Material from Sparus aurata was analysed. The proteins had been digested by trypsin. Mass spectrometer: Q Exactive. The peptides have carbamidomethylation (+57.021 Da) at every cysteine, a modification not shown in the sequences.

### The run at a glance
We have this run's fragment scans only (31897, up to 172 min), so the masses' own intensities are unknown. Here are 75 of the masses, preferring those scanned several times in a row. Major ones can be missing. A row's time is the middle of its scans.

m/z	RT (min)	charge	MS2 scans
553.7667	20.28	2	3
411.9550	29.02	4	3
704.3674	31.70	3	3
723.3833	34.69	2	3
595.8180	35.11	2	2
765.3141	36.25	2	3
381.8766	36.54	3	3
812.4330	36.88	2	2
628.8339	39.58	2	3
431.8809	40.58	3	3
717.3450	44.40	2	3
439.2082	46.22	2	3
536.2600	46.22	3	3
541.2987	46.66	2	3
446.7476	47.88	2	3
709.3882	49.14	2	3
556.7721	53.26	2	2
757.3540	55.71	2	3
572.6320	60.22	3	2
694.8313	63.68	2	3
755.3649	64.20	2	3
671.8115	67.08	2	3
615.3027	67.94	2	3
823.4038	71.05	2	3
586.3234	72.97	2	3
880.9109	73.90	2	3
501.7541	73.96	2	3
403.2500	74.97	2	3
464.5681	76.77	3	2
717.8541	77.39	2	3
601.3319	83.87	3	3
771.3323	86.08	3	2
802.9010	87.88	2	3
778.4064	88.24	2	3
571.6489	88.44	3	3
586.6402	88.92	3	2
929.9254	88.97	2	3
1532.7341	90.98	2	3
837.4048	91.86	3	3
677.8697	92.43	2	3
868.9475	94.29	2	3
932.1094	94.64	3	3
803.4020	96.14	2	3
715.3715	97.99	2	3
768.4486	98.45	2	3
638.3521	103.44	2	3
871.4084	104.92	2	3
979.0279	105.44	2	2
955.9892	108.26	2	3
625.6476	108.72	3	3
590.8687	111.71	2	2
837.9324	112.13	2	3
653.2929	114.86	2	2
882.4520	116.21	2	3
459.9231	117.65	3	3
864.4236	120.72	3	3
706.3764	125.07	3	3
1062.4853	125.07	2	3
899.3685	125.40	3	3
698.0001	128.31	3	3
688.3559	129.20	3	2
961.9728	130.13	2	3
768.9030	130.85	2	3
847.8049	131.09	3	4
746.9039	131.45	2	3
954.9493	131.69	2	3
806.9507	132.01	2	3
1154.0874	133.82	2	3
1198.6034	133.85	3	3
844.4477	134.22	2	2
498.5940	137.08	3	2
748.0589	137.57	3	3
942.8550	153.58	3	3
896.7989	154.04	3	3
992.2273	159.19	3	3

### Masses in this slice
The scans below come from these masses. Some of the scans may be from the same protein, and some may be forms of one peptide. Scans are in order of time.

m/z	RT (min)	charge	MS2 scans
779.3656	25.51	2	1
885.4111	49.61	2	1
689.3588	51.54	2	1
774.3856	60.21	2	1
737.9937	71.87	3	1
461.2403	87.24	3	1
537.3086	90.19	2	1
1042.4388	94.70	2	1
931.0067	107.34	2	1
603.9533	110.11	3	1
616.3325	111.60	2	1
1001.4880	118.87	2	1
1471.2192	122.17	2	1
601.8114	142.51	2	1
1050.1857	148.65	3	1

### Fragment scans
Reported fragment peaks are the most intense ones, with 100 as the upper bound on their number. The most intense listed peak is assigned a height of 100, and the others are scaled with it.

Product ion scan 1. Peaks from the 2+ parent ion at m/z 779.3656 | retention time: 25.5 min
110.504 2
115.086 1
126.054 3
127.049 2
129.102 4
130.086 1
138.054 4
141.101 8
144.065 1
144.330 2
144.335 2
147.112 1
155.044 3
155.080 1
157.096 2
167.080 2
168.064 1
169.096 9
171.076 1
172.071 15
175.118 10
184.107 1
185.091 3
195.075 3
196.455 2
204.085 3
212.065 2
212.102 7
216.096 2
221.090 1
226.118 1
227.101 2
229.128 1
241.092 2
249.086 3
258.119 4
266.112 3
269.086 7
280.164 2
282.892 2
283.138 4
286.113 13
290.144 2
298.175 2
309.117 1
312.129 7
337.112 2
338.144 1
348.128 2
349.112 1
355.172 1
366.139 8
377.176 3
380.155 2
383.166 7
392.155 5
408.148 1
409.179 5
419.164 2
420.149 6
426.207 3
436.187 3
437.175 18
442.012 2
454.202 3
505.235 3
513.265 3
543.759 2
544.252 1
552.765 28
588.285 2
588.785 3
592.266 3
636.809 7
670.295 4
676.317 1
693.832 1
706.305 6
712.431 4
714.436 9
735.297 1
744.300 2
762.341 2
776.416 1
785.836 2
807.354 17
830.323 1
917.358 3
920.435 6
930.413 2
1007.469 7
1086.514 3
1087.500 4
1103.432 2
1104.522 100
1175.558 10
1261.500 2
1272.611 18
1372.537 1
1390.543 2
Fragment matches:
y(1) 175.118
y(2) 290.144
y(3) 377.176
y(4) 505.235
y(5) 592.266
y(6) 706.305
y(7) 807.354
y(8) 920.435
y(9) 1007.469
y(10) 1104.522
y(10)^2+ 552.765
y(11) 1175.558
y(11)^2+ 588.285
y(12) 1272.611
y(12)^2+ 636.809
y(13)^2+ 693.832
b(2) 172.071
b(3) 286.113
b(4) 383.166
b(5) 454.202
y(10)-H2O 1086.514
y(10)-NH3 1087.500
y(10)-H2O^2+ 543.759
y(10)-NH3^2+ 544.252
b(2)-NH3 155.044
b(3)-NH3 269.086
b(4)-NH3 366.139
b(5)-H2O 436.187
b(5)-NH3 437.175
a(3) 258.119
a(4) 355.172
a(5) 426.207
int PA-CO 141.101
int PS-CO 157.096
int PS-H2O 167.080
int PA 169.096
int NP-CO 184.107
int PS 185.091
int NP 212.102
int TN 216.096
int PSI-H2O 280.164
int NPA 283.138
int PSI 298.175
int PSITN 513.265
y(11)^2+ isotope 588.785
Peptide call: GNNPAPSITNSQSDR (confidence 99%)
Protein: AIG1-type G domain-containing protein (A0A671U0M7)

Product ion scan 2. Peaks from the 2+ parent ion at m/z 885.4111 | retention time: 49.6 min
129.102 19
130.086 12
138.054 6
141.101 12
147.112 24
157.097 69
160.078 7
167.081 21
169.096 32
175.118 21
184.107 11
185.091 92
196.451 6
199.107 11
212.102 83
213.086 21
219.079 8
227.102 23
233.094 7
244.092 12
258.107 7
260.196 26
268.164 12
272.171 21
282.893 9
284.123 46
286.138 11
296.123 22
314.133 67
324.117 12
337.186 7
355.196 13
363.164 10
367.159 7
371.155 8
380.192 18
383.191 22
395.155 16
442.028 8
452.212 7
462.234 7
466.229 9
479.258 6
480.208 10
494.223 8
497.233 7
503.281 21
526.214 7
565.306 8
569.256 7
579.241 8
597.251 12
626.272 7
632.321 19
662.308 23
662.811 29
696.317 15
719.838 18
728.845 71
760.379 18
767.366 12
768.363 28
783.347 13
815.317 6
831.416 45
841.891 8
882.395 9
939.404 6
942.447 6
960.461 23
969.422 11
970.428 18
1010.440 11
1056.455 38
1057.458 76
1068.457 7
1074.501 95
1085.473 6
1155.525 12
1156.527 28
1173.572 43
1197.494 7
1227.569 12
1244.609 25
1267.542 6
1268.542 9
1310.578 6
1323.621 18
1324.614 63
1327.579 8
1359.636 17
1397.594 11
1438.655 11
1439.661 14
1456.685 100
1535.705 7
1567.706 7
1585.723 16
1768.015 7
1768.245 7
Fragment matches:
y(1) 147.112
y(2) 260.196
y(4) 503.281
y(5) 632.321
y(6) 760.379
y(7) 831.416
y(8) 960.461
y(9) 1074.501
y(10) 1173.572
y(11) 1244.609
y(12) 1359.636
y(13) 1456.685
y(13)^2+ 728.845
y(14) 1585.723
y(15)^2+ 841.891
b(2) 185.091
b(3) 314.133
b(5) 526.214
b(6) 597.251
b(7) 696.317
b(9) 939.404
b(10) 1010.440
b(12) 1267.542
y(1)-H2O 129.102
y(1)-NH3 130.086
y(8)-H2O 942.447
y(11)-NH3 1227.569
y(13)-NH3 1439.661
y(13)-H2O^2+ 719.838
y(14)-H2O 1567.706
b(2)-H2O 167.081
b(3)-H2O 296.123
b(6)-H2O 579.241
a(2) 157.097
a(3) 286.138
a(6) 569.256
int PE-CO 199.107
int PD 213.086
int PE 227.102
int NE 244.092
int QE 258.107
int PDA 284.123
int PDAV 383.191
int PDAVN 497.233
int PDAVNE 626.272
b(12) isotope 1268.542
Peptide call: SPEPDAVNEAQENELK (confidence 99%)
Protein: Inositol polyphosphate-5-phosphatase F (INPP5F, A0A671Y1V9)
Probable co-eluting peptide: MTPNPAVSSDSDVQYR, charge 2, m/z 883.91; its peaks: y(1) 175.118, b(2) 233.094, y(4) 565.306, y(6) 767.366, y(7) 882.395, y(8) 969.422, y(9) 1056.455, y(10) 1155.525, y(12) 1323.621

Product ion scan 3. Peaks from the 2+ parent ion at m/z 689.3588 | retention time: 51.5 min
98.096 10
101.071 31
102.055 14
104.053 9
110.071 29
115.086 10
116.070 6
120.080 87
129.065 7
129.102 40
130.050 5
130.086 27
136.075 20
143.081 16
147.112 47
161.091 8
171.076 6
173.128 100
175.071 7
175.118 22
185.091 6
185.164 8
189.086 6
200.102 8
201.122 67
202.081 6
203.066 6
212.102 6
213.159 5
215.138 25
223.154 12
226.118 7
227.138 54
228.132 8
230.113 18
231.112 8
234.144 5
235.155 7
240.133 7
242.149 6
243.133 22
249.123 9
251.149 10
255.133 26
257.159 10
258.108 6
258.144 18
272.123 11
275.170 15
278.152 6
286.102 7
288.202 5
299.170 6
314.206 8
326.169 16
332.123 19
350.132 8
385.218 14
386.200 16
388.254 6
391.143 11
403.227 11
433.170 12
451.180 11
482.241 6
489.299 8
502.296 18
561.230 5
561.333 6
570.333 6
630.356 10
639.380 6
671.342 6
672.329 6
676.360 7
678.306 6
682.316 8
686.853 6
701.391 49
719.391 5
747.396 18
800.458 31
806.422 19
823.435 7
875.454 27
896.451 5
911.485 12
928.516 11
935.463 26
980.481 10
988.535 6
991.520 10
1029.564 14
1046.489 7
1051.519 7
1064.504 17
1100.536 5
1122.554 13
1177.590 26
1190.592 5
Fragment matches:
y(1) 147.112
y(2) 275.170
y(3) 388.254
y(4) 489.299
y(6) 719.391
y(7) 806.422
y(8) 935.463
y(9) 1064.504
y(10) 1177.590
b(2) 201.122
b(3) 314.206
y(1)-H2O 129.102
y(1)-NH3 130.086
y(2)-H2O 257.159
y(2)-NH3 258.144
y(9)-H2O 1046.489
a(2) 173.128
imm Q 101.071
imm E 102.055
Peptide call: TVLEESTETLQK (confidence 99%)
Protein: AIG1-type G domain-containing protein (A0A671U0M7)
Probable co-eluting peptide: STSDIQADSSVLR, charge 2, m/z 689.84; its peaks: y(1) 175.118, b(2) 189.086, y(2) 288.202, b(4) 391.143, y(5) 561.333, y(6) 676.360, y(7) 747.396, y(8) 875.454, y(9) 988.535, y(11) 1190.592

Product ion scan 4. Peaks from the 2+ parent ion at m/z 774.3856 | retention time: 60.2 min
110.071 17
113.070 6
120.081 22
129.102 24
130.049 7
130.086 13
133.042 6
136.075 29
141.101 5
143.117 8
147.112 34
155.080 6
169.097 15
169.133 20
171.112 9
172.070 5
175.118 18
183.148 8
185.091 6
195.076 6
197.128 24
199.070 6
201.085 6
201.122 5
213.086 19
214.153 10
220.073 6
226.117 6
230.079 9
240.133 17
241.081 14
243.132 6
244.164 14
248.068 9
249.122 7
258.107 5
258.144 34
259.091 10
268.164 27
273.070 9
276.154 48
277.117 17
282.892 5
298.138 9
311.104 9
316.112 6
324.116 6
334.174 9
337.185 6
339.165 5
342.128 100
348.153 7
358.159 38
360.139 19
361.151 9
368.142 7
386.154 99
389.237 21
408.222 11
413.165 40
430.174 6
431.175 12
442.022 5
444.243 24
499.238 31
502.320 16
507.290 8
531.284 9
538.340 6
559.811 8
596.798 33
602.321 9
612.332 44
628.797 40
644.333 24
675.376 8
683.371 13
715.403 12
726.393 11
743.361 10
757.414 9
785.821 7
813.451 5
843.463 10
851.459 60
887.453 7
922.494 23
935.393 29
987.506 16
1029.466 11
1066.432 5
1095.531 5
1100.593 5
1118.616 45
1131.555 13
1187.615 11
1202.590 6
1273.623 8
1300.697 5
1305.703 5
Fragment matches:
y(1) 147.112
y(5) 644.333
y(6) 757.414
y(8) 987.506
y(9) 1100.593
y(10) 1187.615
y(11) 1300.697
b(2) 248.068
b(3) 361.151
y(1)-H2O 129.102
y(1)-NH3 130.086
b(4)-H2O 430.174
a(1) 133.042
a(2) 220.073
Peptide call: CSLSLTEIPERDK (confidence 90%)
Protein: AIG1-type G domain-containing protein (A0A671U0M7)

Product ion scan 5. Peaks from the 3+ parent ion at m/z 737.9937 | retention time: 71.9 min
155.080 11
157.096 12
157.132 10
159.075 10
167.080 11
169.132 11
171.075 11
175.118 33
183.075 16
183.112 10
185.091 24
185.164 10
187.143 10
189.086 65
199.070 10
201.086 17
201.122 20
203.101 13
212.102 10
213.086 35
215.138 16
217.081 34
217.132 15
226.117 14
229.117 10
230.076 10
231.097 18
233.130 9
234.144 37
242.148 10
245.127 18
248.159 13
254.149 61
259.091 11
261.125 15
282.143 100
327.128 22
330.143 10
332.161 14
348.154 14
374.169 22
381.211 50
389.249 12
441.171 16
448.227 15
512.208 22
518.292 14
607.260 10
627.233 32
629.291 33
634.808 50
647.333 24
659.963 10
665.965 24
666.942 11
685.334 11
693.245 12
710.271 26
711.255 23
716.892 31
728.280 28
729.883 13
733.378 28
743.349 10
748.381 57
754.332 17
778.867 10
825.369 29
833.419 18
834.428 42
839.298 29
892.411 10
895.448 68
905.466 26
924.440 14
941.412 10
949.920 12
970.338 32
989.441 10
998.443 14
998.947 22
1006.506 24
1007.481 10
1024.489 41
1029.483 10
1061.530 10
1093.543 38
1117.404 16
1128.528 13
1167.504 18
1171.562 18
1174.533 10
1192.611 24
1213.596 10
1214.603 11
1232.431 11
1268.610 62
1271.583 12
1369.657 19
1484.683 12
Fragment matches:
y(3) 389.249
y(4) 518.292
y(5) 647.333
y(6) 748.381
y(7) 895.448
y(7)^2+ 448.227
y(8) 1024.489
y(9) 1171.562
y(10) 1268.610
y(10)^2+ 634.808
y(11) 1369.657
y(11)^2+ 685.334
y(12) 1484.683
y(15)^2+ 892.411
y(16)^2+ 949.920
y(17)^2+ 998.443
y(17)^3+ 665.965
b(2) 217.081
b(7) 728.280
y(16)-NH3^2+ 941.412
y(17)-H2O^2+ 989.441
b(2)-H2O 199.070
b(7)-H2O 710.271
b(7)-NH3 711.255
a(2) 189.086
int PDN 327.128
int PFE 374.169
int PDNN 441.171
int PDNNA 512.208
int PDNNAD 627.233
y(17)^2+ isotope 998.947
Peptide call: DTPDNNADTPFEFTEENKK (confidence 99%)
Protein: NADH dehydrogenase [ubiquinone] flavoprotein 2, mitochondrial (NDUFV2, A0A671VR64)

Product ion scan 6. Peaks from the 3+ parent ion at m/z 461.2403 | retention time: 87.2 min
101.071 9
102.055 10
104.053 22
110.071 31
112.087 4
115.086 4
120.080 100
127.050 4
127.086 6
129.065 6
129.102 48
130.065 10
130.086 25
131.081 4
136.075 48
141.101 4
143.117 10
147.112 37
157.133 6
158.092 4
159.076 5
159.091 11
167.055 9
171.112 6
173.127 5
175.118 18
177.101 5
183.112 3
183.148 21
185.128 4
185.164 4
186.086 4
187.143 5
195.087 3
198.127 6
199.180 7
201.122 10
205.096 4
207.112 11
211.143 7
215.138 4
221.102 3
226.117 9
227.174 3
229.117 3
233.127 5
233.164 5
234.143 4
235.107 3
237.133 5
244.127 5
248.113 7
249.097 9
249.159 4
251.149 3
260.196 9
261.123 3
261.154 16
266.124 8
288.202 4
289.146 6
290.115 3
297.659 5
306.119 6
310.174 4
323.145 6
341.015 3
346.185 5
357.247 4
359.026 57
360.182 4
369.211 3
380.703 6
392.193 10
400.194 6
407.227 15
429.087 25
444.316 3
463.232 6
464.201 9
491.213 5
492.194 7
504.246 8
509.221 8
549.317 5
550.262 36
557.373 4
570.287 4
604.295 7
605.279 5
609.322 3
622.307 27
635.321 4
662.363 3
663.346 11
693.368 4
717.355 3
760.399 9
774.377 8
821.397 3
Fragment matches:
y(1) 147.112
y(2) 261.154
y(2)^2+ 131.081
y(3) 392.193
y(4) 463.232
y(5) 550.262
y(6) 663.346
y(7) 760.399
y(7)^2+ 380.703
b(2) 266.124
b(3) 323.145
b(4) 509.221
b(5) 622.307
b(6)^2+ 360.182
y(1)-H2O 129.102
y(1)-NH3 130.086
y(2)-NH3 244.127
b(2)-H2O 248.113
b(2)-NH3 249.097
b(3)-NH3 306.119
b(4)-H2O 491.213
b(4)-NH3 492.194
b(5)-H2O 604.295
b(5)-NH3 605.279
a(1) 101.071
int SAM 290.115
int PISA 369.211
imm M 104.053
imm H 110.071
imm W 159.091
Peptide call: QHGWLPISAMNK (confidence 99%)
Protein: NADH dehydrogenase [ubiquinone] flavoprotein 2, mitochondrial (NDUFV2, A0A671VR64)

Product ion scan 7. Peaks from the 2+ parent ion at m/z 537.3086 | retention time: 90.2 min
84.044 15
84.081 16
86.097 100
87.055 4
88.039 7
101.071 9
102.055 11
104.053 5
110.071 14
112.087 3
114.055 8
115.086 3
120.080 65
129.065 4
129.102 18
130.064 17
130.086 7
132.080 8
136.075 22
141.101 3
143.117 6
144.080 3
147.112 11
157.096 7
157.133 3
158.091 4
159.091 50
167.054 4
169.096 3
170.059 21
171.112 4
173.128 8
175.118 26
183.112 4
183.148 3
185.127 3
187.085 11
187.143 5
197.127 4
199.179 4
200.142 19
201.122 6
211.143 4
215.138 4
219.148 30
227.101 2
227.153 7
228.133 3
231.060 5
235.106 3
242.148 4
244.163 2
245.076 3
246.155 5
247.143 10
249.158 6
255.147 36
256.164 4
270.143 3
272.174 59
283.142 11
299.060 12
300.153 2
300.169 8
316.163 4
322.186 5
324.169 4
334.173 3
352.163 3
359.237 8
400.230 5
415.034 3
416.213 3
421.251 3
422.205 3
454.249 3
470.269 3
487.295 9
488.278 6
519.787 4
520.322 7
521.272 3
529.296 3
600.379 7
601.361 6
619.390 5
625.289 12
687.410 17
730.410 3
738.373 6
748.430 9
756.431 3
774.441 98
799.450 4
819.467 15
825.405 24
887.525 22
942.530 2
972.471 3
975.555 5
Fragment matches:
y(1) 175.118
y(2) 246.155
y(3) 359.237
y(4) 487.295
y(5) 600.379
y(6) 687.410
y(7) 774.441
y(8) 887.525
b(2) 300.169
y(1)-NH3 158.091
y(4)-NH3 470.269
y(7)-H2O 756.431
a(2) 272.174
int SSLQ 416.213
imm Q-NH3 84.044
imm L/I 86.097
imm Q 101.071
imm R-NH3 112.087
imm W 159.091
Peptide call: WLSSLQIAR (confidence 99%)
Protein: AIG1-type G domain-containing protein (A0A671U0M7)

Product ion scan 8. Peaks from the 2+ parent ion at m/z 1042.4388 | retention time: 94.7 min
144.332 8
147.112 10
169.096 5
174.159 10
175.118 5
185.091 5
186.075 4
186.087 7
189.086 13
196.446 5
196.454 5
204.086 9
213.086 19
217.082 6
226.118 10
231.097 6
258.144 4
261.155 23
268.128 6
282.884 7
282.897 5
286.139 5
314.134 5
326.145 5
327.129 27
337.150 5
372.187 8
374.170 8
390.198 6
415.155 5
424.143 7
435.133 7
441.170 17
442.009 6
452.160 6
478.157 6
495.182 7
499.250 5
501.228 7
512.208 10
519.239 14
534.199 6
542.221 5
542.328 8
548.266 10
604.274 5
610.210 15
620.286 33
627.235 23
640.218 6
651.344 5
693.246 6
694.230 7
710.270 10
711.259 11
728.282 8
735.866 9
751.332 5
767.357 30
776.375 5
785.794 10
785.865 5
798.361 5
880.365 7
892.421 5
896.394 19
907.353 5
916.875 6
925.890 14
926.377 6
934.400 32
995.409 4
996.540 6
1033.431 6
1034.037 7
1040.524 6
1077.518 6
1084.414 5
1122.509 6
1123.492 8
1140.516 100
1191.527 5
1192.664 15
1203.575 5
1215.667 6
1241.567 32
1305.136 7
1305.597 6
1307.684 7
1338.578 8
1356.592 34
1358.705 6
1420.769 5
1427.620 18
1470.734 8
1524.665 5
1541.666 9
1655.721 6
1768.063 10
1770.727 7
Compared with scan 5, the neutral mass is about 128.10 Da lighter. Recurring here: scan 5's b(2) and b(7). Moved by the same mass: that scan's y(3) to 261.155 (y(2) here), y(4) to 390.198 (y(3) here), y(5) to 519.239 (y(4) here), y(6) to 620.286 (y(5) here), y(7) to 767.357 (y(6) here).
Fragment matches:
y(1) 147.112
y(2) 261.155
y(3) 390.198
y(4) 519.239
y(5) 620.286
y(6) 767.357
y(7) 896.394
y(9) 1140.516
y(10) 1241.567
y(11) 1356.592
y(12) 1427.620
y(13) 1541.666
y(14) 1655.721
y(15) 1770.727
y(16)^2+ 934.400
b(2) 217.082
b(3) 314.134
b(7) 728.282
y(3)-H2O 372.187
y(4)-H2O 501.228
y(9)-H2O 1122.509
y(9)-NH3 1123.492
y(11)-H2O 1338.578
y(13)-NH3 1524.665
y(16)-NH3^2+ 925.890
b(6)-NH3 640.218
b(7)-H2O 710.270
b(7)-NH3 711.259
a(2) 189.086
a(3) 286.139
p-H2O^2+ 1033.431
int PD-CO 185.091
int NA 186.087
int PD 213.086
int TE 231.097
int PDN 327.129
int PFE 374.170
int DNNA 415.155
int PDNN 441.170
int PDNNA 512.208
int PDNNAD 627.235
Peptide call: DTPDNNADTPFEFTEENK (confidence 99%)
Protein: NADH dehydrogenase [ubiquinone] flavoprotein 2, mitochondrial (NDUFV2, A0A671VR64)

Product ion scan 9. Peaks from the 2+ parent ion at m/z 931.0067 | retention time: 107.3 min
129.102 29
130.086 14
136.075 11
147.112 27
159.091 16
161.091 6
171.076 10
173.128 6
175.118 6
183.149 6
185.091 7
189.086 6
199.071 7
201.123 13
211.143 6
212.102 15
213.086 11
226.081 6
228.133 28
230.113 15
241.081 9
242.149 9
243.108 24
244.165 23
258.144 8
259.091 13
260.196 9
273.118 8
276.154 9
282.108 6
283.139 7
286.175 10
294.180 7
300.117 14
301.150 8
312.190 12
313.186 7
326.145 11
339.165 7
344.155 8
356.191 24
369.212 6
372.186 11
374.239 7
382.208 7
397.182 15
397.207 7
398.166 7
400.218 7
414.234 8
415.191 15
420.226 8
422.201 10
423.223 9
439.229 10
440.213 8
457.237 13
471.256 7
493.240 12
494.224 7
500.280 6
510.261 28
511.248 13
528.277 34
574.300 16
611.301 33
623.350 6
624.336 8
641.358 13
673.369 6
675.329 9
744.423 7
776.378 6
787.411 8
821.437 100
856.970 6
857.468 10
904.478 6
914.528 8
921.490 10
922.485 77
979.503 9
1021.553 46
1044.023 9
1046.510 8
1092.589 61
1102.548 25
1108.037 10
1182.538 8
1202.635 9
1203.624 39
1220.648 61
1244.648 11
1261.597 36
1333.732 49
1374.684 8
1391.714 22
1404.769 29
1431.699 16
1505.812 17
Fragment matches:
y(1) 147.112
y(2) 276.154
y(3) 423.223
y(5) 611.301
y(7) 821.437
y(8) 922.485
y(9) 1021.553
y(10) 1092.589
y(11) 1220.648
y(12) 1333.732
y(13) 1404.769
y(14) 1505.812
b(2) 228.133
b(3) 356.191
b(4) 457.237
b(5) 528.277
b(6) 641.358
y(1)-H2O 129.102
y(1)-NH3 130.086
y(2)-H2O 258.144
y(8)-H2O 904.478
y(11)-H2O 1202.635
y(11)-NH3 1203.624
b(3)-NH3 339.165
b(4)-H2O 439.229
b(4)-NH3 440.213
b(5)-NH3 511.248
b(6)-H2O 623.350
b(6)-NH3 624.336
a(5) 500.280
int TS-CO 161.091
int TS-H2O 171.076
int VT-CO 173.128
int PI-CO 183.149
int TS 189.086
int VT 201.123
int PI 211.143
int QT-H2O 212.102
int QT 230.113
int IQ 242.149
int NQ 243.108
int QTA-H2O 283.139
int TAI 286.175
int TPI-H2O 294.180
int QTA 301.150
int TPI 312.190
int AIQ 313.186
int NQT-H2O 326.145
int NQT 344.155
int AVTP 369.212
int QAVT 400.218
int QTAI 414.234
int NQTA 415.191
int PITSFE 675.329
Peptide call: LNQTAIQAVTPITSFEK (confidence 99%)
Protein: DCC-interacting protein 13-beta (APPL2, A0A671YMC7)
Probable co-eluting peptide: GTSWGLGGTCVNVGCIPK, charge 2, m/z 931.94; its peaks: y(2) 244.165, y(5) 574.300, y(6) 673.369, y(7) 787.411, y(9) 1046.510, y(12) 1261.597, y(13) 1374.684, y(14) 1431.699

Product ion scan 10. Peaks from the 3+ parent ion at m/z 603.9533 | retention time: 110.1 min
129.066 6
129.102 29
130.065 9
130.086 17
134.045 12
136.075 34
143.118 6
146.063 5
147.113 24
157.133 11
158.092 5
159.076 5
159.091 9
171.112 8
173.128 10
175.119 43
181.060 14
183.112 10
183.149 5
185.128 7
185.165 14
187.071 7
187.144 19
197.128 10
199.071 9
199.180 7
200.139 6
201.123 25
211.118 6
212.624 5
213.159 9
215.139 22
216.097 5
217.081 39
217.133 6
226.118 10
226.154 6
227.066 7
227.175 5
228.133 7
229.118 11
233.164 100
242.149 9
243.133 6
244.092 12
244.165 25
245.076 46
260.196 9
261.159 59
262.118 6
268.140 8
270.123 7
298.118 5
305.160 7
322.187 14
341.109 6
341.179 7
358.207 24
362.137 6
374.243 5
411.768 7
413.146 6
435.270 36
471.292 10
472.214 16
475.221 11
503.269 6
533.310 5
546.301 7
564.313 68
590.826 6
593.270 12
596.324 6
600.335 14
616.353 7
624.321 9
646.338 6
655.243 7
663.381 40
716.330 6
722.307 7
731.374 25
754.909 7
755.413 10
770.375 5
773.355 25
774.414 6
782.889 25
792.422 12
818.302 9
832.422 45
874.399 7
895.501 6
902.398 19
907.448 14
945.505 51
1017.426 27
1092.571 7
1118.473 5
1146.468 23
Fragment matches:
y(1) 175.119
y(2) 322.187
y(3) 435.270
y(4) 564.313
y(5) 663.381
y(6) 792.422
y(7) 907.448
y(13)^2+ 782.889
b(2) 245.076
b(4) 472.214
b(6) 716.330
b(7) 773.355
b(8) 902.398
b(9) 1017.426
b(10) 1146.468
y(1)-NH3 158.092
y(2)-NH3 305.160
y(4)-H2O 546.301
y(6)-H2O 774.414
b(2)-H2O 227.066
a(2) 217.081
a(8) 874.399
a(10) 1118.473
Peptide call: DEARPFGEDEVELFR picked at isotope +1 (confidence 99%)
Protein: Zgc:158403 (zgc:158403, A0A671XXT1)

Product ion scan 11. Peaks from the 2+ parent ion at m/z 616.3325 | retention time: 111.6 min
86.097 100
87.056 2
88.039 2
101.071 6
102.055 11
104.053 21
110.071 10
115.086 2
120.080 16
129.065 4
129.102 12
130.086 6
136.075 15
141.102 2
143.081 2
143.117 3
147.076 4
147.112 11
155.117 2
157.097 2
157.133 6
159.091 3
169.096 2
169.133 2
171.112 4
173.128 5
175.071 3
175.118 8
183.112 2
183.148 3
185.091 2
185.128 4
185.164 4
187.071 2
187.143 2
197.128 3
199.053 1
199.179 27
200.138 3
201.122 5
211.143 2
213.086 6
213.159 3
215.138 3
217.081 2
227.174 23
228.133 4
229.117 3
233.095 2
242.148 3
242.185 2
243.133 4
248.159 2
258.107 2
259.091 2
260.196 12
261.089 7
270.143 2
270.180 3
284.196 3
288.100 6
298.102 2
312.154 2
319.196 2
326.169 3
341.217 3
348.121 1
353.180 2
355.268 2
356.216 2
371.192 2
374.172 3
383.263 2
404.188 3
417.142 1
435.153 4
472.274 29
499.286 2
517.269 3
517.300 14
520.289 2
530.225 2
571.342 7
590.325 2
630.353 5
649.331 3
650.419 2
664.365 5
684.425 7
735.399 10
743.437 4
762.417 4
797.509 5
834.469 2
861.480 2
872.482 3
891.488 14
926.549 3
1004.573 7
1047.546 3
Fragment matches:
y(1) 147.112
y(2) 260.196
y(4) 472.274
y(5) 571.342
y(6) 684.425
y(7) 797.509
y(8) 926.549
b(2) 175.071
b(4) 435.153
y(1)-H2O 129.102
y(1)-NH3 130.086
y(2)-H2O 242.185
y(9)-H2O^2+ 520.289
b(3)-H2O 288.100
b(4)-H2O 417.142
b(5)-H2O 530.225
a(2) 147.076
int VPD 312.154
int PDL 326.169
int SME 348.121
int ELL 356.216
int MEL 374.172
imm L/I 86.097
imm D 88.039
imm E 102.055
imm M 104.053
Peptide call: SSMELLVPDLK (confidence 99%)
Protein: AIG1-type G domain-containing protein (A0A671U0M7)
Probable co-eluting peptide: ILIGVAFPTATK, charge 2, m/z 615.88; its peaks: b(2) 227.174, y(2) 248.159, y(3) 319.196, y(6) 664.365, y(7) 735.399, y(8) 834.469, y(9) 891.488, y(10) 1004.573

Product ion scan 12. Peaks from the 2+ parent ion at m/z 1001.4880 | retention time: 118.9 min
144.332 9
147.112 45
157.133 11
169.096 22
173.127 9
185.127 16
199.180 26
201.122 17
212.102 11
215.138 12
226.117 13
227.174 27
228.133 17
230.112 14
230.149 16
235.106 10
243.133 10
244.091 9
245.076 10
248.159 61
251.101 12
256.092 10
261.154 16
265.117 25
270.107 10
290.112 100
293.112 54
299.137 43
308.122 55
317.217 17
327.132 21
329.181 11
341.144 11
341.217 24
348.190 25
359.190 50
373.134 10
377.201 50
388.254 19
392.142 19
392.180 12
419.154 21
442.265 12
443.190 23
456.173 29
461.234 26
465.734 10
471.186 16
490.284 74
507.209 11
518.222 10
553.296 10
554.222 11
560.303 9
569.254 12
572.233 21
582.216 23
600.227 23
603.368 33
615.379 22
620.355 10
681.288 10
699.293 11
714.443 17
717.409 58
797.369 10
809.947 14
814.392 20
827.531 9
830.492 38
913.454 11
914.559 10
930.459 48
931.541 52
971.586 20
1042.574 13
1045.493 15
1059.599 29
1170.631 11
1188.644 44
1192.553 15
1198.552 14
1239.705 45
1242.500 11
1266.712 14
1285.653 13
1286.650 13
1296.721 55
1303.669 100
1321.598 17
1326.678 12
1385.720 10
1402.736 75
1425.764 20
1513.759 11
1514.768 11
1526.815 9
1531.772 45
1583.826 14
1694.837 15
Fragment matches:
y(1) 147.112
y(2) 248.159
y(3) 377.201
y(4) 490.284
y(5) 603.368
y(6) 717.409
y(7) 830.492
y(8) 931.541
y(9) 1059.599
y(10) 1188.644
y(11) 1303.669
y(12) 1402.736
y(13) 1531.772
y(14) 1694.837
b(3) 308.122
b(4) 471.186
b(5) 600.227
b(6) 699.293
y(2)-H2O 230.149
y(3)-H2O 359.190
y(9)-NH3 1042.574
y(10)-H2O 1170.631
y(11)-H2O 1285.653
y(11)-NH3 1286.650
y(12)-NH3 1385.720
y(13)-H2O 1513.759
b(3)-H2O 290.112
b(5)-H2O 582.216
b(6)-H2O 681.288
a(4) 443.190
a(5) 572.233
int II-CO 199.180
int QT-H2O 212.102
int TL 215.138
int II 227.174
int LN 228.133
int QT 230.112
int IE 243.133
int DE 245.076
int SY 251.101
int YE-CO 265.117
int YE 293.112
int YY-CO 299.137
int YY 327.132
int TLN 329.181
int LNI 341.217
int DEQ 373.134
int YEV 392.180
int TLNI 442.265
int YYE 456.173
int YEVD 507.209
y(13)-H2O isotope 1514.768
Peptide call: GSYYEVDEQTLNIIETK (confidence 99%)
Protein: AIG1-type G domain-containing protein (A0A671U0M7)

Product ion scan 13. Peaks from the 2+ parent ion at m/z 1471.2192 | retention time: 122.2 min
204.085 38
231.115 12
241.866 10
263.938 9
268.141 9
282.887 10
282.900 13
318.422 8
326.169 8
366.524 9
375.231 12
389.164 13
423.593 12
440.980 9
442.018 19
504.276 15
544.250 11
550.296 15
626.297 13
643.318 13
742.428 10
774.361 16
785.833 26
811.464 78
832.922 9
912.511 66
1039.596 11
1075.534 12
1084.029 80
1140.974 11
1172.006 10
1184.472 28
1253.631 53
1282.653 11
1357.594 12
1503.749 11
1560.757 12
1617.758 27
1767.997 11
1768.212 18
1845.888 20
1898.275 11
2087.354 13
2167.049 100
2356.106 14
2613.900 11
Fragment matches:
y(3) 375.231
y(4) 504.276
y(7) 811.464
y(8) 912.511
y(11) 1253.631
y(14) 1560.757
y(15) 1617.758
y(22) 2167.049
y(22)^2+ 1084.029
b(2) 231.115
b(7) 643.318
b(8) 774.361
b(7)-NH3 626.297
Peptide call: MVVGQAGMPGPAGGLGGSYPEDTPPIETVR picked at isotope +1 (confidence 90%)
Protein: Alpha-2-macroglobulin bait region domain-containing protein (LOC115568978, A0A671UBV1)

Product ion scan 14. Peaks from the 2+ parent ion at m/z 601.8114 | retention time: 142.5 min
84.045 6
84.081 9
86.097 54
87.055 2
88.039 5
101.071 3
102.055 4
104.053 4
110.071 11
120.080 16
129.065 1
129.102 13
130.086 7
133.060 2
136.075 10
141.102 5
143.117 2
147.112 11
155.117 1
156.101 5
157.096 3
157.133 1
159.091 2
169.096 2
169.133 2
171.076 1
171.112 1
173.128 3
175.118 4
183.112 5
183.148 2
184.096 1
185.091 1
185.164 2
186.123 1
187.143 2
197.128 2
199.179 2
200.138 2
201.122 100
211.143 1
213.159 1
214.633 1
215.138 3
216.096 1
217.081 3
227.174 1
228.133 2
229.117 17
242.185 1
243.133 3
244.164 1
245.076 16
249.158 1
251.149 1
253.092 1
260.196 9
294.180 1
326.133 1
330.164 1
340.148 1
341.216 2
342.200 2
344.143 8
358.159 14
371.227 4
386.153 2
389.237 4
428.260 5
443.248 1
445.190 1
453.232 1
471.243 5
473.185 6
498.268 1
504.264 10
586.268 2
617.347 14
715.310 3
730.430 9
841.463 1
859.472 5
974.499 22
Fragment matches:
y(1) 147.112
y(2) 260.196
y(3) 389.237
y(4) 504.264
y(5) 617.347
y(6) 730.430
y(7) 859.472
y(8) 974.499
b(2) 229.117
b(3) 344.143
b(4) 473.185
b(5) 586.268
y(1)-H2O 129.102
y(1)-NH3 130.086
y(2)-H2O 242.185
y(3)-H2O 371.227
y(7)-H2O 841.463
b(3)-H2O 326.133
a(1) 88.039
a(2) 201.122
a(4) 445.190
int II-CO 199.179
int EI-CO 215.138
int DE-CO 217.081
int II 227.174
int EI 243.133
int DE 245.076
int IDE-H2O 340.148
int IID 342.200
int IDE 358.159
int IDEI 471.243
imm E-H2O 84.045
imm K-NH3 84.081
imm L/I 86.097
imm E 102.055
Peptide call: DIDEIIDELK (confidence 99%)
Protein: NADH dehydrogenase [ubiquinone] flavoprotein 2, mitochondrial (NDUFV2, A0A671VR64)

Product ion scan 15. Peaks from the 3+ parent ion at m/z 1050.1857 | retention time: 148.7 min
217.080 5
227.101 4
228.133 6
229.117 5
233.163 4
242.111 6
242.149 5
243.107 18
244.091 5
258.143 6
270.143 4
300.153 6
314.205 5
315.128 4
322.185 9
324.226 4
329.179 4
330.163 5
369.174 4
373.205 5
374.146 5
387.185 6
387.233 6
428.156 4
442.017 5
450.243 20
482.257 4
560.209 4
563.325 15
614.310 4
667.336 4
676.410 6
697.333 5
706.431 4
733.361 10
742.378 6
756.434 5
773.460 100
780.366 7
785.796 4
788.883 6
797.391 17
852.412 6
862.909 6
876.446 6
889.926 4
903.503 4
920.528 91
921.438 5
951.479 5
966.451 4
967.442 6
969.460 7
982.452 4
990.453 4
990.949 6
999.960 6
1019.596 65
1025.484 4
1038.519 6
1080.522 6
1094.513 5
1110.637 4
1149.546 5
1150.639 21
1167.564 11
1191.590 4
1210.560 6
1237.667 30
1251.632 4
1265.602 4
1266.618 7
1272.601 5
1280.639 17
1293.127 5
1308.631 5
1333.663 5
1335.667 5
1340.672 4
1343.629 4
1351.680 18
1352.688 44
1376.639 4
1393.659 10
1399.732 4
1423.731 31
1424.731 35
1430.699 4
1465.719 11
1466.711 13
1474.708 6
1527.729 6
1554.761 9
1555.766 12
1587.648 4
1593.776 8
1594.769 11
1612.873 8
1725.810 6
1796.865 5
Fragment matches:
y(2) 322.185
y(3) 450.243
y(4) 563.325
y(5) 676.410
y(6) 773.460
y(6)^2+ 387.233
y(7) 920.528
y(8) 1019.596
y(9) 1150.639
y(10) 1237.667
y(11) 1352.688
y(12) 1423.731
y(13) 1554.761
y(15) 1796.865
b(3) 258.143
b(4) 387.185
b(6) 614.310
b(9) 951.479
b(10) 1038.519
b(11) 1167.564
b(12) 1280.639
b(13) 1351.680
b(14) 1465.719
b(14)^2+ 733.361
b(15) 1593.776
b(15)^2+ 797.391
b(16)^2+ 862.909
y(6)-NH3 756.434
y(7)-NH3 903.503
y(11)-NH3 1335.667
b(4)-H2O 369.174
b(5)-H2O 482.257
b(11)-H2O 1149.546
b(13)-H2O 1333.663
b(13)-H2O^2+ 667.336
b(15)-NH3^2+ 788.883
b(19)-H2O^2+ 990.453
b(19)-NH3^2+ 990.949
int SE 217.080
int LN 228.133
int IQ 242.149
int NQ 243.107
int GEL 300.153
int PLI 324.226
int SEL 330.163
int NQM 374.146
y(12) isotope 1424.731
b(14) isotope 1466.711
y(13) isotope 1555.766
b(15) isotope 1594.769
Peptide call: TVGELNSLHSELANQMADSMVFPLIQFR picked at isotope +1 (confidence 85%); or another sequence or form (confidence 15%)
Protein: DCC-interacting protein 13-beta (APPL2, A0A671YMC7)

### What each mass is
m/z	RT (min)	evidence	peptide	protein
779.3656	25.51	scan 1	GNNPAPSITNSQSDR	AIG1-type G domain-containing protein (A0A671U0M7)
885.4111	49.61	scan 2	SPEPDAVNEAQENELK	INPP5F
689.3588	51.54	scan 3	TVLEESTETLQK	AIG1-type G domain-containing protein (A0A671U0M7)
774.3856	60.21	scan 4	CSLSLTEIPERDK	AIG1-type G domain-containing protein (A0A671U0M7)
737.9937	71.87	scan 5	DTPDNNADTPFEFTEENKK	NDUFV2
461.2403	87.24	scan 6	QHGWLPISAMNK	NDUFV2
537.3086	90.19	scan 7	WLSSLQIAR	AIG1-type G domain-containing protein (A0A671U0M7)
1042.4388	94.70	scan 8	DTPDNNADTPFEFTEENK	NDUFV2
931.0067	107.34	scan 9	LNQTAIQAVTPITSFEK	APPL2
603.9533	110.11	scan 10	DEARPFGEDEVELFR picked at isotope +1	Zgc:158403 (A0A671XXT1)
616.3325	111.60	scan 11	SSMELLVPDLK	AIG1-type G domain-containing protein (A0A671U0M7)
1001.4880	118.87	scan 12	GSYYEVDEQTLNIIETK	AIG1-type G domain-containing protein (A0A671U0M7)
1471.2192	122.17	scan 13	MVVGQAGMPGPAGGLGGSYPEDTPPIETVR picked at isotope +1	Alpha-2-macroglobulin bait region domain-containing protein (A0A671UBV1)
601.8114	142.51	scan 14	DIDEIIDELK	NDUFV2
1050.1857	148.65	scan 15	TVGELNSLHSELANQMADSMVFPLIQFR picked at isotope +1	APPL2

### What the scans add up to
- Scans 1, 3, 4, 7, 11 and 12: 6 peptides of AIG1-type G domain-containing protein (A0A671U0M7). These scans cover residues 73-85, 202-218, 242-253, 751-776 and 792-800 of its 835 residues.
- Scans 5, 6, 8 and 14: 4 peptides of NADH dehydrogenase [ubiquinone] flavoprotein 2, mitochondrial (NDUFV2, A0A671VR64). These scans cover residues 38-56, 84-95 and 195-204 of its 244 residues.
- Scans 9 and 15: 2 peptides of DCC-interacting protein 13-beta (APPL2, A0A671YMC7). These scans cover residues 153-180 and 449-465 of its 723 residues.